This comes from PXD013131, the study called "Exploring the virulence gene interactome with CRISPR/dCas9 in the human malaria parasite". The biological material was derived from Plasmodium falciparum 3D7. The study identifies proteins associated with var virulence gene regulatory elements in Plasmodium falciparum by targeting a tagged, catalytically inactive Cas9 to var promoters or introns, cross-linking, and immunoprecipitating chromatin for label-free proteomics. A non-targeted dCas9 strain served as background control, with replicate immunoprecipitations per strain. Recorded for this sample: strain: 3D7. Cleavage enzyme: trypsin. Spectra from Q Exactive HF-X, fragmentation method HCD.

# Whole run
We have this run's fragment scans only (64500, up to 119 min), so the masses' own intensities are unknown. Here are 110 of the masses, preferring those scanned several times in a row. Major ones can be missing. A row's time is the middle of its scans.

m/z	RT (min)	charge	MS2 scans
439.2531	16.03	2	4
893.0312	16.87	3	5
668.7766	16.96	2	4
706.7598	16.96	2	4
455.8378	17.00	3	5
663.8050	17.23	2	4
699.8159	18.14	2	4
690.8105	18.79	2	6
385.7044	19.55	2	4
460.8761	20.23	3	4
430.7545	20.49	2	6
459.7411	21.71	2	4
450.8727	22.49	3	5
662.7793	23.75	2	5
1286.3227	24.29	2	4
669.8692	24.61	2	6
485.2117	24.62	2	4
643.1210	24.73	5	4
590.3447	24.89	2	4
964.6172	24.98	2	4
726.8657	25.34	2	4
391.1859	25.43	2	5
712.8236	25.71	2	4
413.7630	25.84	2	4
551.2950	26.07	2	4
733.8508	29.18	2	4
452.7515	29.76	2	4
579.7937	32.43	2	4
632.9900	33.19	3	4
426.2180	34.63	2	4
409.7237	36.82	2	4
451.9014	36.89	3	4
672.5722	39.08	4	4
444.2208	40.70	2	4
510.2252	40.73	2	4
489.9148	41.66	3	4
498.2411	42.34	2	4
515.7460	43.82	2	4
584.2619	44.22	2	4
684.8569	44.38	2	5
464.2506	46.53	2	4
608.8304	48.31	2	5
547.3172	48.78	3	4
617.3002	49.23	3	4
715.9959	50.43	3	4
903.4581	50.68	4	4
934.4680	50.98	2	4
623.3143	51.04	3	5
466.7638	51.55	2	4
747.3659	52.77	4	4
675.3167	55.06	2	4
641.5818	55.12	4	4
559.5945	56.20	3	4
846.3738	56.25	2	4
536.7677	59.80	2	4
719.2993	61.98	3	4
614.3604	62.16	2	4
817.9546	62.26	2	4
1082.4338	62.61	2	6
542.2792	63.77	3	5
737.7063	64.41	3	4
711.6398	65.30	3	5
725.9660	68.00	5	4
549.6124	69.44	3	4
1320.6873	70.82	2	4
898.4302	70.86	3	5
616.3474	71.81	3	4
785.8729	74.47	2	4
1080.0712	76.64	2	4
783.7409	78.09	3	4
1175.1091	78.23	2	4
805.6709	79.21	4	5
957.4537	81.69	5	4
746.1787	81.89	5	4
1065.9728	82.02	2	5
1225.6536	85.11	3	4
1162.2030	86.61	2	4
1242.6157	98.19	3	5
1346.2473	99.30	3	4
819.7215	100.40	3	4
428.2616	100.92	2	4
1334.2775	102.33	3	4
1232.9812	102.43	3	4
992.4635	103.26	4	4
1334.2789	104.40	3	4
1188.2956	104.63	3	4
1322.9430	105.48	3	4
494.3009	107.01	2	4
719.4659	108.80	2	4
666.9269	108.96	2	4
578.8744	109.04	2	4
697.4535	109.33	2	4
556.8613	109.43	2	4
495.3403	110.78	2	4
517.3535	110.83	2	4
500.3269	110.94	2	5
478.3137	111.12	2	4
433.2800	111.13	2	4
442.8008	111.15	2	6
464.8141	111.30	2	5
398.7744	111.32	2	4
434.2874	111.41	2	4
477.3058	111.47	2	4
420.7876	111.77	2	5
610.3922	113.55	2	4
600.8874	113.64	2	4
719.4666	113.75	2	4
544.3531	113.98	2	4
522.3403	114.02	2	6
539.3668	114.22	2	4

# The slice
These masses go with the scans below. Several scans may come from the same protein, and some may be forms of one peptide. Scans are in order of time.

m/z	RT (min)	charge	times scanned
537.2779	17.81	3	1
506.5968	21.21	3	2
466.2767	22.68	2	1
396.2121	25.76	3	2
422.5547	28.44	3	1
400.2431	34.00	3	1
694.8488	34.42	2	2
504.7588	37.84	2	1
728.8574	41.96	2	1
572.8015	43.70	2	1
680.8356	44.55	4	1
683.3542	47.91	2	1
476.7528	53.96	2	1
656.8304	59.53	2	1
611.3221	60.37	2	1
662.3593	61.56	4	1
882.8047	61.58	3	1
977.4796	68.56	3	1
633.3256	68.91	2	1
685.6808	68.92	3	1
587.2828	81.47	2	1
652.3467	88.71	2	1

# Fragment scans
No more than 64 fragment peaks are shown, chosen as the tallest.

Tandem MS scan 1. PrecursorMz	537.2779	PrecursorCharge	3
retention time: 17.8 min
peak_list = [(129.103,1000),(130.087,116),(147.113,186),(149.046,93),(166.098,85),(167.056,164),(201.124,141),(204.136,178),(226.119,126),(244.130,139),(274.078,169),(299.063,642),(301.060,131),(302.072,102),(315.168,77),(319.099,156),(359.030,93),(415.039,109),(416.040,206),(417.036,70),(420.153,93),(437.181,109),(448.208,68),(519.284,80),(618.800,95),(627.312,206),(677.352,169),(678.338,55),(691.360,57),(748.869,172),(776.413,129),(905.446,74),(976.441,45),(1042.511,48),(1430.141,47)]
Peptide matches:
  IDKPNHEVTKDEGK (prob. 99%)
Assignments: 147.113 (y1+) | 204.136 (y2+) | 448.208 (y4+) | 677.352 (y6+) | 776.413 (y7+) | 905.446 (y8+) | 1042.511 (y9+) | 627.312 (y11++) | 691.360 (y12++) | 748.869 (y13++) | 129.103 (y1-H2O+) | 130.087 (y1-NH3+) | 315.168 (y3-H2O+) | 618.800 (y11-NH3++) | 201.124 (a2+)

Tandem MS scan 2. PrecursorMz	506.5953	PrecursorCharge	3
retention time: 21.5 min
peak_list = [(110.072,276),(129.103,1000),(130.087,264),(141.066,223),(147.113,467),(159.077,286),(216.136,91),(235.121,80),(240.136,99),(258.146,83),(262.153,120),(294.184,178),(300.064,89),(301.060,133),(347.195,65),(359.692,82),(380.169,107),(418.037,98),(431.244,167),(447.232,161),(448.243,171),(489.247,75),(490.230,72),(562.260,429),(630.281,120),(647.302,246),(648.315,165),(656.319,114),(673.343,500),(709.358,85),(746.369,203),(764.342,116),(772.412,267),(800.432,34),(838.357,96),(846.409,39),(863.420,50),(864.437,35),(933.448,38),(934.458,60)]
Peptide matches:
  TSKESNVVNQHFK (prob. 95%)
Assignments: 147.113 (y1+) | 294.184 (y2+) | 431.244 (y3+) | 673.343 (y5+) | 772.412 (y6+) | 647.302 (b6+) | 746.369 (b7+) | 129.103 (y1-H2O+) | 130.087 (y1-NH3+) | 656.319 (y5-NH3+) | 630.281 (b6-NH3+) | 216.136 (internal SK) | 240.136 (internal KE-H2O) | 258.146 (internal KE) | 380.169 (internal NQH) | 110.072 (immonium H)

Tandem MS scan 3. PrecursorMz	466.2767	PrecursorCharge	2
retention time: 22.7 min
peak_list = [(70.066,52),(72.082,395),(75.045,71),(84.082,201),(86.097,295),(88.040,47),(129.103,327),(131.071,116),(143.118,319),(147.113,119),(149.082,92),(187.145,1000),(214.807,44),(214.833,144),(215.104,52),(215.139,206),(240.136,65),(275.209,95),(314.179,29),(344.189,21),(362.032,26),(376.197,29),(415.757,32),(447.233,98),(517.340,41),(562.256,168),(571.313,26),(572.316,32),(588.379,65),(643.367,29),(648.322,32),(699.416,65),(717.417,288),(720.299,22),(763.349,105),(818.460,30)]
Peptide matches:
  TIEALEKK (prob. 99%)
Assignments: 147.113 (y1+) | 275.209 (y2+) | 517.340 (y4+) | 588.379 (y5+) | 717.417 (y6+) | 415.757 (y7++) | 215.139 (b2+) | 129.103 (y1-H2O+) | 699.416 (y6-H2O+) | 187.145 (a2+) | 84.082 (immonium K-NH3) | 86.097 (immonium L/I)

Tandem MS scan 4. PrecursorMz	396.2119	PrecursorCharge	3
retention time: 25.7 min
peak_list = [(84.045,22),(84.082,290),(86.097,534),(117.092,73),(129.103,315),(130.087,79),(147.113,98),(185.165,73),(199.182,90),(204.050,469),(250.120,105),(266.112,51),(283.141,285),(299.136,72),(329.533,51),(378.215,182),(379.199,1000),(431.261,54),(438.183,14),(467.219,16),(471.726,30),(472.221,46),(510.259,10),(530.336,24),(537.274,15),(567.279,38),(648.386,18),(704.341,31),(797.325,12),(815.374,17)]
Peptide matches:
  LLQQHGSFEK (prob. 99%)
Assignments: 147.113 (y1+) | 510.259 (y4+) | 567.279 (y5+) | 704.341 (y6+) | 537.274 (y9++) | 129.103 (y1-H2O+) | 130.087 (y1-NH3+) | 815.374 (y7-NH3+) | 471.726 (y8-H2O++) | 472.221 (y8-NH3++) | 199.182 (a2+) | 84.045 (immonium E-H2O) | 84.082 (immonium K-NH3) | 86.097 (immonium L/I)

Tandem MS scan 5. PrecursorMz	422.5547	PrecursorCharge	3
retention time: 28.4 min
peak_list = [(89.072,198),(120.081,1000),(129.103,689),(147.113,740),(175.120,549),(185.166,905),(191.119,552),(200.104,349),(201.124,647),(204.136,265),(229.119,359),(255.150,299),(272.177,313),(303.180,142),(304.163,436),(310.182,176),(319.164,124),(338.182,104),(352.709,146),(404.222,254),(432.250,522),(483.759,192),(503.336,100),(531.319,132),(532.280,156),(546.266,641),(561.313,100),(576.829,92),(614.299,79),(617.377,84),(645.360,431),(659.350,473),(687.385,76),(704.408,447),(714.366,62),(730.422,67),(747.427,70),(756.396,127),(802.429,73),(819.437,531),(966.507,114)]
Peptide matches:
  VEAFDSNVTKR (prob. 99%)
Assignments: 175.120 (y1+) | 503.336 (y4+) | 617.377 (y5+) | 704.408 (y6+) | 352.709 (y6++) | 819.437 (y7+) | 966.507 (y8+) | 483.759 (y8++) | 229.119 (b2+) | 546.266 (b10++) | 687.385 (y6-NH3+) | 201.124 (a2+) | 120.081 (immonium F)

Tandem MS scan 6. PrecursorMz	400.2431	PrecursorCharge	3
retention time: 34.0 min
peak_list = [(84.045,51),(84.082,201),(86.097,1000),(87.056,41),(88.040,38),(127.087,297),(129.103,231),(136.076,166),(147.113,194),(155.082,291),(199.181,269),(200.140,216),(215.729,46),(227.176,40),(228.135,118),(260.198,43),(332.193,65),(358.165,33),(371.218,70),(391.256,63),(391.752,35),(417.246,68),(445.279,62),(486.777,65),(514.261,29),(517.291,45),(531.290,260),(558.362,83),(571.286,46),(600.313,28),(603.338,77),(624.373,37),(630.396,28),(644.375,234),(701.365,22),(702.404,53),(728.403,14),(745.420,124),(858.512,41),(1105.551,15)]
Peptide matches:
  LINLDNKQIK (prob. 95%)
Assignments: 147.113 (y1+) | 260.198 (y2+) | 630.396 (y5+) | 745.420 (y6+) | 858.512 (y7+) | 486.777 (y8++) | 227.176 (b2+) | 129.103 (y1-H2O+) | 728.403 (y6-NH3+) | 199.181 (a2+) | 84.045 (immonium Q-NH3) | 84.082 (immonium K-NH3) | 86.097 (immonium L/I) | 87.056 (immonium N) | 88.040 (immonium D)

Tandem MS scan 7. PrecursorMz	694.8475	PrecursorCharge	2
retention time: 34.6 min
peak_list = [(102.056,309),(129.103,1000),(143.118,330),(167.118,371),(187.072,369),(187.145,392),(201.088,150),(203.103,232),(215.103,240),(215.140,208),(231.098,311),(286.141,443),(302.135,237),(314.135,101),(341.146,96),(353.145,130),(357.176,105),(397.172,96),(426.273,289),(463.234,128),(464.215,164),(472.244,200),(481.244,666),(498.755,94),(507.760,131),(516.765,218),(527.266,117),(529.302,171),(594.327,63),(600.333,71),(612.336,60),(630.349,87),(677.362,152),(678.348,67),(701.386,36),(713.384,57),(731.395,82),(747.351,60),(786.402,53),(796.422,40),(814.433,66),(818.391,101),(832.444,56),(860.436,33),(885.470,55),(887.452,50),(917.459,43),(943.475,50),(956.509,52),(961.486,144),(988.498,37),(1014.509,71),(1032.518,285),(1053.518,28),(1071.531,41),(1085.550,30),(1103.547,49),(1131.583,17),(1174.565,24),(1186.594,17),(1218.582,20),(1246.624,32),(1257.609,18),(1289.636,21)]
Peptide matches:
  VDEKVAEEVDQK (prob. 35%)
Assignments: 747.351 (y6+) | 818.391 (y7+) | 917.459 (y8+) | 1289.636 (y11+) | 215.103 (b2+) | 472.244 (b4+) | 129.103 (y1-H2O+) | 102.056 (immonium E)

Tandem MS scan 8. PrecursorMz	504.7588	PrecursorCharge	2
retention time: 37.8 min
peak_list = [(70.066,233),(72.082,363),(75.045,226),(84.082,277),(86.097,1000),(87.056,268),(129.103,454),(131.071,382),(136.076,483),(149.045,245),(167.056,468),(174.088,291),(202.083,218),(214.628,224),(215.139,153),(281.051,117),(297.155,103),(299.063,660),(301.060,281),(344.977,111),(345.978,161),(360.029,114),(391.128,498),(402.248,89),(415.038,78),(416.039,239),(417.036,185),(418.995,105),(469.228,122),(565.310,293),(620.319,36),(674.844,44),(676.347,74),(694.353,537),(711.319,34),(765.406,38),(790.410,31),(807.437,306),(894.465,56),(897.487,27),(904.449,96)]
Peptide matches:
  NSLEYNLR (prob. 99%)
Assignments: 402.248 (y3+) | 565.310 (y4+) | 694.353 (y5+) | 807.437 (y6+) | 894.465 (y7+) | 202.083 (b2+) | 676.347 (y5-H2O+) | 790.410 (y6-NH3+) | 297.155 (b3-H2O+) | 87.056 (a1+) | 174.088 (a2+) | 86.097 (immonium L/I) | 136.076 (immonium Y)

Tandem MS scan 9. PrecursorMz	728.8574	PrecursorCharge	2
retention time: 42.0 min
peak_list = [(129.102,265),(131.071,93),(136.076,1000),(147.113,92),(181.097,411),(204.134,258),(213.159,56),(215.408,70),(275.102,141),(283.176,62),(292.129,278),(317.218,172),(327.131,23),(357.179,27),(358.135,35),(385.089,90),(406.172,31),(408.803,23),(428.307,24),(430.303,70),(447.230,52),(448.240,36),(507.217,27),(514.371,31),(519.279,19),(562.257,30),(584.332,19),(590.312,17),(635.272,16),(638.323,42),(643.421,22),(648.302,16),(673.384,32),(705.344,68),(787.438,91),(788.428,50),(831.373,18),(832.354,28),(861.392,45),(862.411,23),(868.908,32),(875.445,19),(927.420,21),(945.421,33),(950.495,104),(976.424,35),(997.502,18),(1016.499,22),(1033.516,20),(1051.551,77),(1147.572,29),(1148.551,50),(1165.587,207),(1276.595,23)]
Peptide matches:
  YQNTYNNEILGK (prob. 99%)
Assignments: 147.113 (y1+) | 204.134 (y2+) | 317.218 (y3+) | 430.303 (y4+) | 673.384 (y6+) | 787.438 (y7+) | 950.495 (y8+) | 1051.551 (y9+) | 1165.587 (y10+) | 292.129 (b2+) | 406.172 (b3+) | 507.217 (b4+) | 129.102 (y1-H2O+) | 1147.572 (y10-H2O+) | 1148.551 (y10-NH3+) | 638.323 (y11-H2O++) | 275.102 (b2-NH3+) | 357.179 (internal NEI) | 358.135 (internal NNE) | 136.076 (immonium Y)

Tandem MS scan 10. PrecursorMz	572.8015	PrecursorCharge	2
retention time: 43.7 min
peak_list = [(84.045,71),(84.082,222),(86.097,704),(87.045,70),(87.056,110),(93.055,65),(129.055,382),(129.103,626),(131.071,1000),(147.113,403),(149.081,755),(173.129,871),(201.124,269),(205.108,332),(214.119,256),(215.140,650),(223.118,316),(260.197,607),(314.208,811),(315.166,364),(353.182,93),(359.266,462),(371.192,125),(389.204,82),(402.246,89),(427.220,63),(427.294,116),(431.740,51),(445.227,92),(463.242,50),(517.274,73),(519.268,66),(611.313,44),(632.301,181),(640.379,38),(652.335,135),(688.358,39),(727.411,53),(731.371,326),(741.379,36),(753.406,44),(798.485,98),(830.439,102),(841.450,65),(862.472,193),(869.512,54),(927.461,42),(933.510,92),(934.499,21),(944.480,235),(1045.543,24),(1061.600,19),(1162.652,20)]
Peptide matches:
  SINVVDDNIR (prob. 99%)
Assignments: 402.246 (y3+) | 517.274 (y4+) | 632.301 (y5+) | 731.371 (y6+) | 830.439 (y7+) | 944.480 (y8+) | 201.124 (b2+) | 315.166 (b3+) | 927.461 (y8-NH3+) | 173.129 (a2+) | 86.097 (immonium L/I) | 87.056 (immonium N)

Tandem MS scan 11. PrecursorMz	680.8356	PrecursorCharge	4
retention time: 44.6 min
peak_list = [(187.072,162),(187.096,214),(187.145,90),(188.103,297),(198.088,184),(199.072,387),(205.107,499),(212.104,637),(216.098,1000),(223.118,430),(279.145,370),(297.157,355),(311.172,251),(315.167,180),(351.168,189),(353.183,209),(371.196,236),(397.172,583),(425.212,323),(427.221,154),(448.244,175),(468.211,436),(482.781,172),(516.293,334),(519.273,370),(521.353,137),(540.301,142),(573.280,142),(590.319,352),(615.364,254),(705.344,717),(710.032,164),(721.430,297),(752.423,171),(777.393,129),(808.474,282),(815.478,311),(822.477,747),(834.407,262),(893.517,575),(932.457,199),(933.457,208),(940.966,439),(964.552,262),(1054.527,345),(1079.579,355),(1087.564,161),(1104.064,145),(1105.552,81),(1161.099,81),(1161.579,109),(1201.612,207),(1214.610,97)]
Peptide matches:
  NTSPNVNINVNTNHNTFSHVNINR (prob. 99%)
Assignments: 516.293 (y4+) | 615.364 (y5+) | 752.423 (y6+) | 1087.564 (y9+) | 1201.612 (y10+) | 777.393 (y13++) | 834.407 (y14++) | 940.966 (y16++) | 1054.527 (y18++) | 1104.064 (y19++) | 1161.099 (y20++) | 216.098 (b2+) | 198.088 (b2-H2O+) | 199.072 (b2-NH3+) | 932.457 (b17-H2O++) | 188.103 (a2+) | 297.157 (internal VNT-H2O) | 311.172 (internal PNV) | 315.167 (internal VNT)

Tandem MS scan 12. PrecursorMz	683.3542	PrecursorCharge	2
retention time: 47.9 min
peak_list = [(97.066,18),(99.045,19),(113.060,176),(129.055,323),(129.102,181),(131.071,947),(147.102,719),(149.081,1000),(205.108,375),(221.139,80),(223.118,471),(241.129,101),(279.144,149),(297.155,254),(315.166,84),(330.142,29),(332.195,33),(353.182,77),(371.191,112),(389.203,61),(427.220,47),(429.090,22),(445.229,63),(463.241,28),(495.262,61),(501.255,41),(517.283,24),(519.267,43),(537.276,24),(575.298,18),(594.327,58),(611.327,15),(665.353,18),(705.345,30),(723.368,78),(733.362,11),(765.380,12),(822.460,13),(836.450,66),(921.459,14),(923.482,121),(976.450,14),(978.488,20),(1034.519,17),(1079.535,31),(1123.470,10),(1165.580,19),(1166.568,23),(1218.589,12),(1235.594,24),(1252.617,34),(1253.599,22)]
Peptide matches:
  ISNQSIEVNFSK (prob. 90%)
Assignments: 594.327 (y5+) | 723.368 (y6+) | 836.450 (y7+) | 923.482 (y8+) | 1165.580 (y10+) | 1252.617 (y11+) | 315.166 (b3+) | 129.102 (y1-H2O+) | 353.182 (y6-H2O++) | 1034.519 (y9-NH3+) | 1235.594 (y11-NH3+) | 297.155 (b3-H2O+)

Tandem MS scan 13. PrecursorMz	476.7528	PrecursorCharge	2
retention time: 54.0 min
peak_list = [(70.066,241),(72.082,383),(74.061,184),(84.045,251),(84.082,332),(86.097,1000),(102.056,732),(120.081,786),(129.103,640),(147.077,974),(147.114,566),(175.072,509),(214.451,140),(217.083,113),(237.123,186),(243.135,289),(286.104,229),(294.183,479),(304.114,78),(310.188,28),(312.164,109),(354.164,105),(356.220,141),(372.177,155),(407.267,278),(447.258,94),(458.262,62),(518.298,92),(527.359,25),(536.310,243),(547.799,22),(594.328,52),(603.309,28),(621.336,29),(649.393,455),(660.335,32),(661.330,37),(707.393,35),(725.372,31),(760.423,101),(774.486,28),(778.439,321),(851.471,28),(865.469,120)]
Peptide matches:
  SSELELFK (prob. 99%)
Assignments: 147.114 (y1+) | 294.183 (y2+) | 407.267 (y3+) | 536.310 (y4+) | 649.393 (y5+) | 778.439 (y6+) | 865.469 (y7+) | 175.072 (b2+) | 304.114 (b3+) | 129.103 (y1-H2O+) | 518.298 (y4-H2O+) | 760.423 (y6-H2O+) | 286.104 (b3-H2O+) | 147.077 (a2+) | 217.083 (internal SE) | 243.135 (internal EL) | 356.220 (internal LEL) | 372.177 (internal ELE) | 84.045 (immonium E-H2O) | 84.082 (immonium K-NH3) | 86.097 (immonium L/I) | 102.056 (immonium E) | 120.081 (immonium F)

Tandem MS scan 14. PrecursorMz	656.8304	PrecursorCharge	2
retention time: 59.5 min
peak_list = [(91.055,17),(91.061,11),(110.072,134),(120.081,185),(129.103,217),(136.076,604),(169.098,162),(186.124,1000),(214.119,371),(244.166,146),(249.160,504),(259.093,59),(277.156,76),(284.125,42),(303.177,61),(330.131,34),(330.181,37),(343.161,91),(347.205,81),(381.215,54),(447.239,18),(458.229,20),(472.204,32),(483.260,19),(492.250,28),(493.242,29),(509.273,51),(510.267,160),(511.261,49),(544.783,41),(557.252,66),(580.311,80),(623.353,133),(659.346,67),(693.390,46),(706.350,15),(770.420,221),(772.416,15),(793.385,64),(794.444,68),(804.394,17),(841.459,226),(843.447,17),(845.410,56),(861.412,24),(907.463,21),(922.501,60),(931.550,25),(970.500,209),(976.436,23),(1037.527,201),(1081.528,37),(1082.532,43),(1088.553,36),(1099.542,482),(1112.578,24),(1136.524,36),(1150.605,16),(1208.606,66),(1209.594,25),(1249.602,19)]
Peptide matches:
  NVEEAFLYTAR (prob. 99%)
Assignments: 347.205 (y3+) | 510.267 (y4+) | 623.353 (y5+) | 770.420 (y6+) | 841.459 (y7+) | 970.500 (y8+) | 1099.542 (y9+) | 214.119 (b2+) | 343.161 (b3+) | 472.204 (b4+) | 330.181 (y3-NH3+) | 493.242 (y4-NH3+) | 303.177 (y5-H2O++) | 1081.528 (y9-H2O+) | 186.124 (a2+) | 249.160 (internal LY-CO) | 259.093 (internal EE) | 277.156 (internal LY) | 330.131 (internal EEA) | 120.081 (immonium F) | 136.076 (immonium Y) | 1082.532 (y9-H2O+ M+1)

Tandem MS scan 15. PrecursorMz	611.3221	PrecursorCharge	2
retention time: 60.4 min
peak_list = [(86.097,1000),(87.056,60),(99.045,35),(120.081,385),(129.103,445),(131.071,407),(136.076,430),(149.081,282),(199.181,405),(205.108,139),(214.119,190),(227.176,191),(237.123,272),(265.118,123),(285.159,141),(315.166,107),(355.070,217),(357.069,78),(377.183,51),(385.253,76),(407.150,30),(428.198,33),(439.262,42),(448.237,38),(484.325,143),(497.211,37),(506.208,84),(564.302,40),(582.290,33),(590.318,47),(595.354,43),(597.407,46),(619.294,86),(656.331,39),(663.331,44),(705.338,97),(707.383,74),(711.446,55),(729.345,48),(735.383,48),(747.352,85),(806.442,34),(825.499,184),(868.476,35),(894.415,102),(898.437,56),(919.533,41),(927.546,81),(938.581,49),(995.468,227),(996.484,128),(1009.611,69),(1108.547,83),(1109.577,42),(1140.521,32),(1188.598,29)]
Peptide matches:
  ILTFQIDEDK (prob. 99%)
Assignments: 506.208 (y4+) | 619.294 (y5+) | 747.352 (y6+) | 894.415 (y7+) | 995.468 (y8+) | 1108.547 (y9+) | 227.176 (b2+) | 129.103 (y1-H2O+) | 729.345 (y6-H2O+) | 199.181 (a2+) | 377.183 (internal TFQ) | 86.097 (immonium L/I) | 120.081 (immonium F)
Another precursor seems to contribute: VNALNNIVLPR [z=2] - 214.119 (b2+) | 385.253 (y3+) | 484.325 (y4+) | 597.407 (y5+) | 711.446 (y6+) | 825.499 (y7+) | 938.581 (y8+) | 1009.611 (y9+)

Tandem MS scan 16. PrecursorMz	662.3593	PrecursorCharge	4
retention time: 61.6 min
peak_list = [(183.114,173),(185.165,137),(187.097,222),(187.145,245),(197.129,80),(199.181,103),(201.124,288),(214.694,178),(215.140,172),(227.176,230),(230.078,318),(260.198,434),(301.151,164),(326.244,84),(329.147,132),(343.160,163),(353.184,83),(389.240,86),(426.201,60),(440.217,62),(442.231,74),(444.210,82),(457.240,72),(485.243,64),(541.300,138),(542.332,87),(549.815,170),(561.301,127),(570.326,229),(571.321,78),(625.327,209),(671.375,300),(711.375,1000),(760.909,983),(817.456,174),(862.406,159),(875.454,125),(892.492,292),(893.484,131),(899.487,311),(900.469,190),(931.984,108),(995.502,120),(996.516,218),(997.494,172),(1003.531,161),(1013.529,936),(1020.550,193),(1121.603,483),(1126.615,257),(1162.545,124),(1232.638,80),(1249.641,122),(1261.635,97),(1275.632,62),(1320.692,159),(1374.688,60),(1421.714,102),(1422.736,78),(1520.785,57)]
Peptide matches:
  LKDNVTLDNIVTAQTQNFNKEIK (prob. 99%)
Assignments: 260.198 (y2+) | 389.240 (y3+) | 892.492 (y7+) | 1020.550 (y8+) | 1121.603 (y9+) | 561.301 (y9++) | 625.327 (y10++) | 1320.692 (y11+) | 711.375 (y12++) | 760.909 (y13++) | 817.456 (y14++) | 931.984 (y16++) | 570.326 (b5+) | 671.375 (b6+) | 899.487 (b8+) | 1013.529 (b9+) | 1126.615 (b10+) | 875.454 (y7-NH3+) | 1003.531 (y8-NH3+) | 1232.638 (y10-NH3+) | 542.332 (a5+) | 183.114 (internal VT-H2O) | 187.145 (internal TL-CO) | 197.129 (internal TL-H2O) | 201.124 (internal VT) | 215.140 (internal TL) | 230.078 (internal DN) | 301.151 (internal TAQ) | 329.147 (internal DNV) | 343.160 (internal LDN) | 442.231 (internal DNIV) | 444.210 (internal TLDN) | 457.240 (internal KDNV)

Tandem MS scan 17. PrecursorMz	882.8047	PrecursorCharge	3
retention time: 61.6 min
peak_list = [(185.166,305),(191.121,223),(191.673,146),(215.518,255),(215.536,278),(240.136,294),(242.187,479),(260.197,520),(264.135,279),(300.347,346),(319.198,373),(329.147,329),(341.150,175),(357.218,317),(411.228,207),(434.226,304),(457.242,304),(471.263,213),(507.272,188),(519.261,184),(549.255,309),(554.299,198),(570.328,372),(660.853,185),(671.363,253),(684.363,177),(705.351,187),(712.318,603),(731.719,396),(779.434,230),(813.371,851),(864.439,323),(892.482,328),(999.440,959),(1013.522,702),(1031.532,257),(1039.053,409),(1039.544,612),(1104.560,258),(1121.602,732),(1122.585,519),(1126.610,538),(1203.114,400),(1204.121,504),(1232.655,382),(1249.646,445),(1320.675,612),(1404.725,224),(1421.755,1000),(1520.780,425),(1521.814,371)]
The same neutral mass as scan 16, at another charge and at about the same time. The peaks in common include scan 16's b5+, b6+, b9+, b10+, y2+, y7+, y9+ and y11+.
Peptide matches:
  LKDNVTLDNIVTAQTQNFNKEIK (prob. 99%)
Assignments: 260.197 (y2+) | 892.482 (y7+) | 1121.602 (y9+) | 1249.646 (y10+) | 1320.675 (y11+) | 660.853 (y11++) | 1421.755 (y12+) | 1520.780 (y13+) | 1039.053 (y18++) | 1203.114 (y21++) | 242.187 (b2+) | 357.218 (b3+) | 471.263 (b4+) | 570.328 (b5+) | 671.363 (b6+) | 1013.522 (b9+) | 507.272 (b9++) | 1126.610 (b10+) | 1104.560 (y9-NH3+) | 1404.725 (y12-NH3+) | 329.147 (internal DNV) | 457.242 (internal KDNV)

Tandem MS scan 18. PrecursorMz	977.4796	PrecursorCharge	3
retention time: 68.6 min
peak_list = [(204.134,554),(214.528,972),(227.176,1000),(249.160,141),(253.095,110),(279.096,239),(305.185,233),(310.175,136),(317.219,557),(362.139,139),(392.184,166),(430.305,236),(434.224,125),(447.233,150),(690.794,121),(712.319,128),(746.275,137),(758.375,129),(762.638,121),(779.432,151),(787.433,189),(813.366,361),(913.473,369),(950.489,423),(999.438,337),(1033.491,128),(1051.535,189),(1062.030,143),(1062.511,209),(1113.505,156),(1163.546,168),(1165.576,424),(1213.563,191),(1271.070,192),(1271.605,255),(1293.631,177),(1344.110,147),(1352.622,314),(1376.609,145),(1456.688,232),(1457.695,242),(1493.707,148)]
Compared with scan 9, the neutral mass is about 1473.72 Da heavier. The peaks in common include scan 9's y2+, y3+, y4+, y7+, y8+, y9+ and y10+.
Peptide matches:
  ILYDTTTNFYNKYQNTYNNEILGK (prob. 99%)
Assignments: 204.134 (y2+) | 317.219 (y3+) | 430.305 (y4+) | 787.433 (y7+) | 950.489 (y8+) | 1051.535 (y9+) | 1165.576 (y10+) | 1293.631 (y11+) | 1456.688 (y12+) | 1062.030 (y17++) | 1213.563 (y20++) | 1271.070 (y21++) | 1352.622 (y22++) | 227.176 (b2+) | 1344.110 (y22-NH3++) | 1457.695 (b12-NH3+) | 279.096 (internal YD)

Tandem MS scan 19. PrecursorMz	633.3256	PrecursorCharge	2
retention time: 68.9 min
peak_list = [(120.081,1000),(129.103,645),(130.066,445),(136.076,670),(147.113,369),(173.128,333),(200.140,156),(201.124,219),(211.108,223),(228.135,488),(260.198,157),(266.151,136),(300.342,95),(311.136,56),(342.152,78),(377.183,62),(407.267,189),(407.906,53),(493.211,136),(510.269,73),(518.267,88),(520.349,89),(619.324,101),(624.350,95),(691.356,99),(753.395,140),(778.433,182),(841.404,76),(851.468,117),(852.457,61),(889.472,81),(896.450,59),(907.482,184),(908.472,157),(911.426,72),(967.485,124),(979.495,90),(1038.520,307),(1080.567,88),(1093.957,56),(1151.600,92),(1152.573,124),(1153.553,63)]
Peptide matches:
  LNMEEEIFLK (prob. 99%)
Assignments: 147.113 (y1+) | 260.198 (y2+) | 407.267 (y3+) | 520.349 (y4+) | 778.433 (y6+) | 907.482 (y7+) | 1038.520 (y8+) | 1152.573 (y9+) | 228.135 (b2+) | 129.103 (y1-H2O+) | 889.472 (y7-H2O+) | 211.108 (b2-NH3+) | 342.152 (b3-NH3+) | 200.140 (a2+) | 120.081 (immonium F)

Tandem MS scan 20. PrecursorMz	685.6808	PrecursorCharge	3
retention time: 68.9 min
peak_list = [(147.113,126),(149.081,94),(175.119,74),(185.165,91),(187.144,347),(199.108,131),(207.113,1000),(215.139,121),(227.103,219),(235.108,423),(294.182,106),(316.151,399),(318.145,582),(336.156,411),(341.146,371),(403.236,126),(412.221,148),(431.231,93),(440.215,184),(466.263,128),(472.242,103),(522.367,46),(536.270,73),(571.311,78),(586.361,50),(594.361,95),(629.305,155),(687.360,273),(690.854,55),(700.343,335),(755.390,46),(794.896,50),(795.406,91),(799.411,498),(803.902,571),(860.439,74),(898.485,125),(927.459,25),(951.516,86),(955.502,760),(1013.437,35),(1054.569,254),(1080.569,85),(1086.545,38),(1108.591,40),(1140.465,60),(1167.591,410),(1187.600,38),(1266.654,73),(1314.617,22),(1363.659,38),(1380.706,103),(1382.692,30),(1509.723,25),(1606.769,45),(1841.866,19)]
Peptide matches:
  SFTLPENVSEDEIKATFK (prob. 99%)
Assignments: 147.113 (y1+) | 294.182 (y2+) | 466.263 (y4+) | 594.361 (y5+) | 951.516 (y8+) | 1167.591 (y10+) | 1266.654 (y11+) | 1380.706 (y12+) | 690.854 (y12++) | 803.902 (y14++) | 860.439 (y15++) | 235.108 (b2+) | 336.156 (b3+) | 794.896 (y14-H2O++) | 318.145 (b3-H2O+) | 431.231 (b4-H2O+) | 207.113 (a2+) | 187.144 (internal TL-CO) | 199.108 (internal PE-CO) | 215.139 (internal TL) | 227.103 (internal PE) | 316.151 (internal VSE) | 341.146 (internal PEN) | 440.215 (internal PENV)

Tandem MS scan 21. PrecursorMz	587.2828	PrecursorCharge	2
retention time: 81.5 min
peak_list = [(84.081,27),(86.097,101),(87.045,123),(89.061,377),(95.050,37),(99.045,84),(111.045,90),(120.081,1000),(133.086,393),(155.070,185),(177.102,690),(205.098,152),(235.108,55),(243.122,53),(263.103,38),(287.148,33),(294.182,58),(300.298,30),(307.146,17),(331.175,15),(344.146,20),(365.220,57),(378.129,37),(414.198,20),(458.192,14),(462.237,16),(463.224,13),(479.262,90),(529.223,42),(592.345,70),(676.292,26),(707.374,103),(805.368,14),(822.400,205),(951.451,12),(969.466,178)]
Peptide matches:
  GFFDDINAFK (prob. 99%)
Assignments: 294.182 (y2+) | 365.220 (y3+) | 479.262 (y4+) | 592.345 (y5+) | 707.374 (y6+) | 822.400 (y7+) | 969.466 (y8+) | 205.098 (b2+) | 462.237 (y4-NH3+) | 805.368 (y7-NH3+) | 951.451 (y8-H2O+) | 177.102 (a2+) | 235.108 (internal FD-CO) | 263.103 (internal FD) | 344.146 (internal DDI) | 378.129 (internal FDD) | 414.198 (internal DINA) | 458.192 (internal DDIN) | 84.081 (immonium K-NH3) | 86.097 (immonium L/I) | 120.081 (immonium F)

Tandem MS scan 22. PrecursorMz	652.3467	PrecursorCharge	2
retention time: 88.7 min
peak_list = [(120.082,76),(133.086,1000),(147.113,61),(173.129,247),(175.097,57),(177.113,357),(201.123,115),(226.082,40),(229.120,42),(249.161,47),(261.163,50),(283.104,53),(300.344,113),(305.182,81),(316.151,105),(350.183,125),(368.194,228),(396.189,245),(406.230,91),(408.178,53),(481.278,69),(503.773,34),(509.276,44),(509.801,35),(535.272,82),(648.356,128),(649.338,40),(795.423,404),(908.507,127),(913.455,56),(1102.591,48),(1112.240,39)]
Peptide matches:
  [-17.0265]-QNGLIFLETSAK (prob. 99%)
Assignments: 147.113 (y1+) | 305.182 (y3+) | 406.230 (y4+) | 535.272 (y5+) | 648.356 (y6+) | 795.423 (y7+) | 908.507 (y8+) | 226.082 (b2+) | 283.104 (b3+) | 396.189 (b4+) | 509.276 (b5+) | 201.123 (y2-NH3+) | 368.194 (a4+) | 481.278 (a5+) | 120.082 (immonium F)

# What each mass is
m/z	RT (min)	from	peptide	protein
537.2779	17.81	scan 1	IDKPNHEVTKDEGK	Ras-related protein Rab-18 (Q7K6B0)
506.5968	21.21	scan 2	TSKESNVVNQHFK	60S ribosomal protein L28 (Q8IHU0)
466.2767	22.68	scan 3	TIEALEKK	Importin-7, putative (C0H4L1)
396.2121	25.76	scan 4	LLQQHGSFEK	60S ribosomal protein L28 (Q8IHU0)
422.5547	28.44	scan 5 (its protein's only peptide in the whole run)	VEAFDSNVTKR	Ribosome associated membrane protein RAMP4, putative (Q8I655) (rests on one peptide)
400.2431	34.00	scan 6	LINLDNKQIK	Ras-related protein Rab-2 (Q8I5A9)
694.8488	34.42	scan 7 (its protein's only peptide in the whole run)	VDEKVAEEVDQK (only a guess)	PUM-HD domain-containing protein (Q8IJ49), if the peptide is right (rests on one peptide)
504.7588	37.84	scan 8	NSLEYNLR	Importin-7, putative (C0H4L1)
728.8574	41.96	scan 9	YQNTYNNEILGK	Importin-7, putative (C0H4L1)
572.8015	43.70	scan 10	SINVVDDNIR	Importin-7, putative (C0H4L1)
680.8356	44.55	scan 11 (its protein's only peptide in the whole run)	NTSPNVNINVNTNHNTFSHVNINR	Mago-binding protein, putative (Q8I5V8) (rests on one peptide)
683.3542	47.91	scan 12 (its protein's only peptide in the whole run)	ISNQSIEVNFSK	Polypyrimidine tract-binding protein, putative (C6KSR3) (rests on one peptide)
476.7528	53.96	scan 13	SSELELFK	Uncharacterized protein (Q8IK07)
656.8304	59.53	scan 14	NVEEAFLYTAR	Ras-related protein Rab-2 (Q8I5A9)
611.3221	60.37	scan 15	ILTFQIDEDK	DNA polymerase delta small subunit, putative (O77321)
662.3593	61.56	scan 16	LKDNVTLDNIVTAQTQNFNKEIK	Importin-7, putative (C0H4L1)
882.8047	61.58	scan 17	LKDNVTLDNIVTAQTQNFNKEIK	Importin-7, putative (C0H4L1)
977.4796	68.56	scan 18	ILYDTTTNFYNKYQNTYNNEILGK	Importin-7, putative (C0H4L1)
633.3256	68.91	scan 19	LNMEEEIFLK	U6 snRNA-associated Sm-like protein LSm3, putative (C0H4W2)
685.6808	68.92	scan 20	SFTLPENVSEDEIKATFK	Small heat shock protein, putative (Q8IES0)
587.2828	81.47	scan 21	GFFDDINAFK	Importin-7, putative (C0H4L1)
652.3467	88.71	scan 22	[-17.0265]-QNGLIFLETSAK	Ras-related protein Rab-2 (Q8I5A9)

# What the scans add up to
- Scans 2 and 4: 2 peptides of 60S ribosomal protein L28 (PF3D7_1142500, Q8IHU0). These scans cover residues 70-82 and 92-101 of its 127 residues.
- Scans 3, 8, 9, 10, 16, 17, 18 and 21: 7 peptides of Importin-7, putative (PF3D7_0706000, C0H4L1). These scans cover residues 51-60, 638-645, 1098-1105, 1112-1134 and 1176-1209 of its 1229 residues.
- Scans 6, 14 and 22: 3 peptides of Ras-related protein Rab-2 (PF3D7_1231100, Q8I5A9). These scans cover residues 48-57, 140-151 and 155-165 of its 213 residues.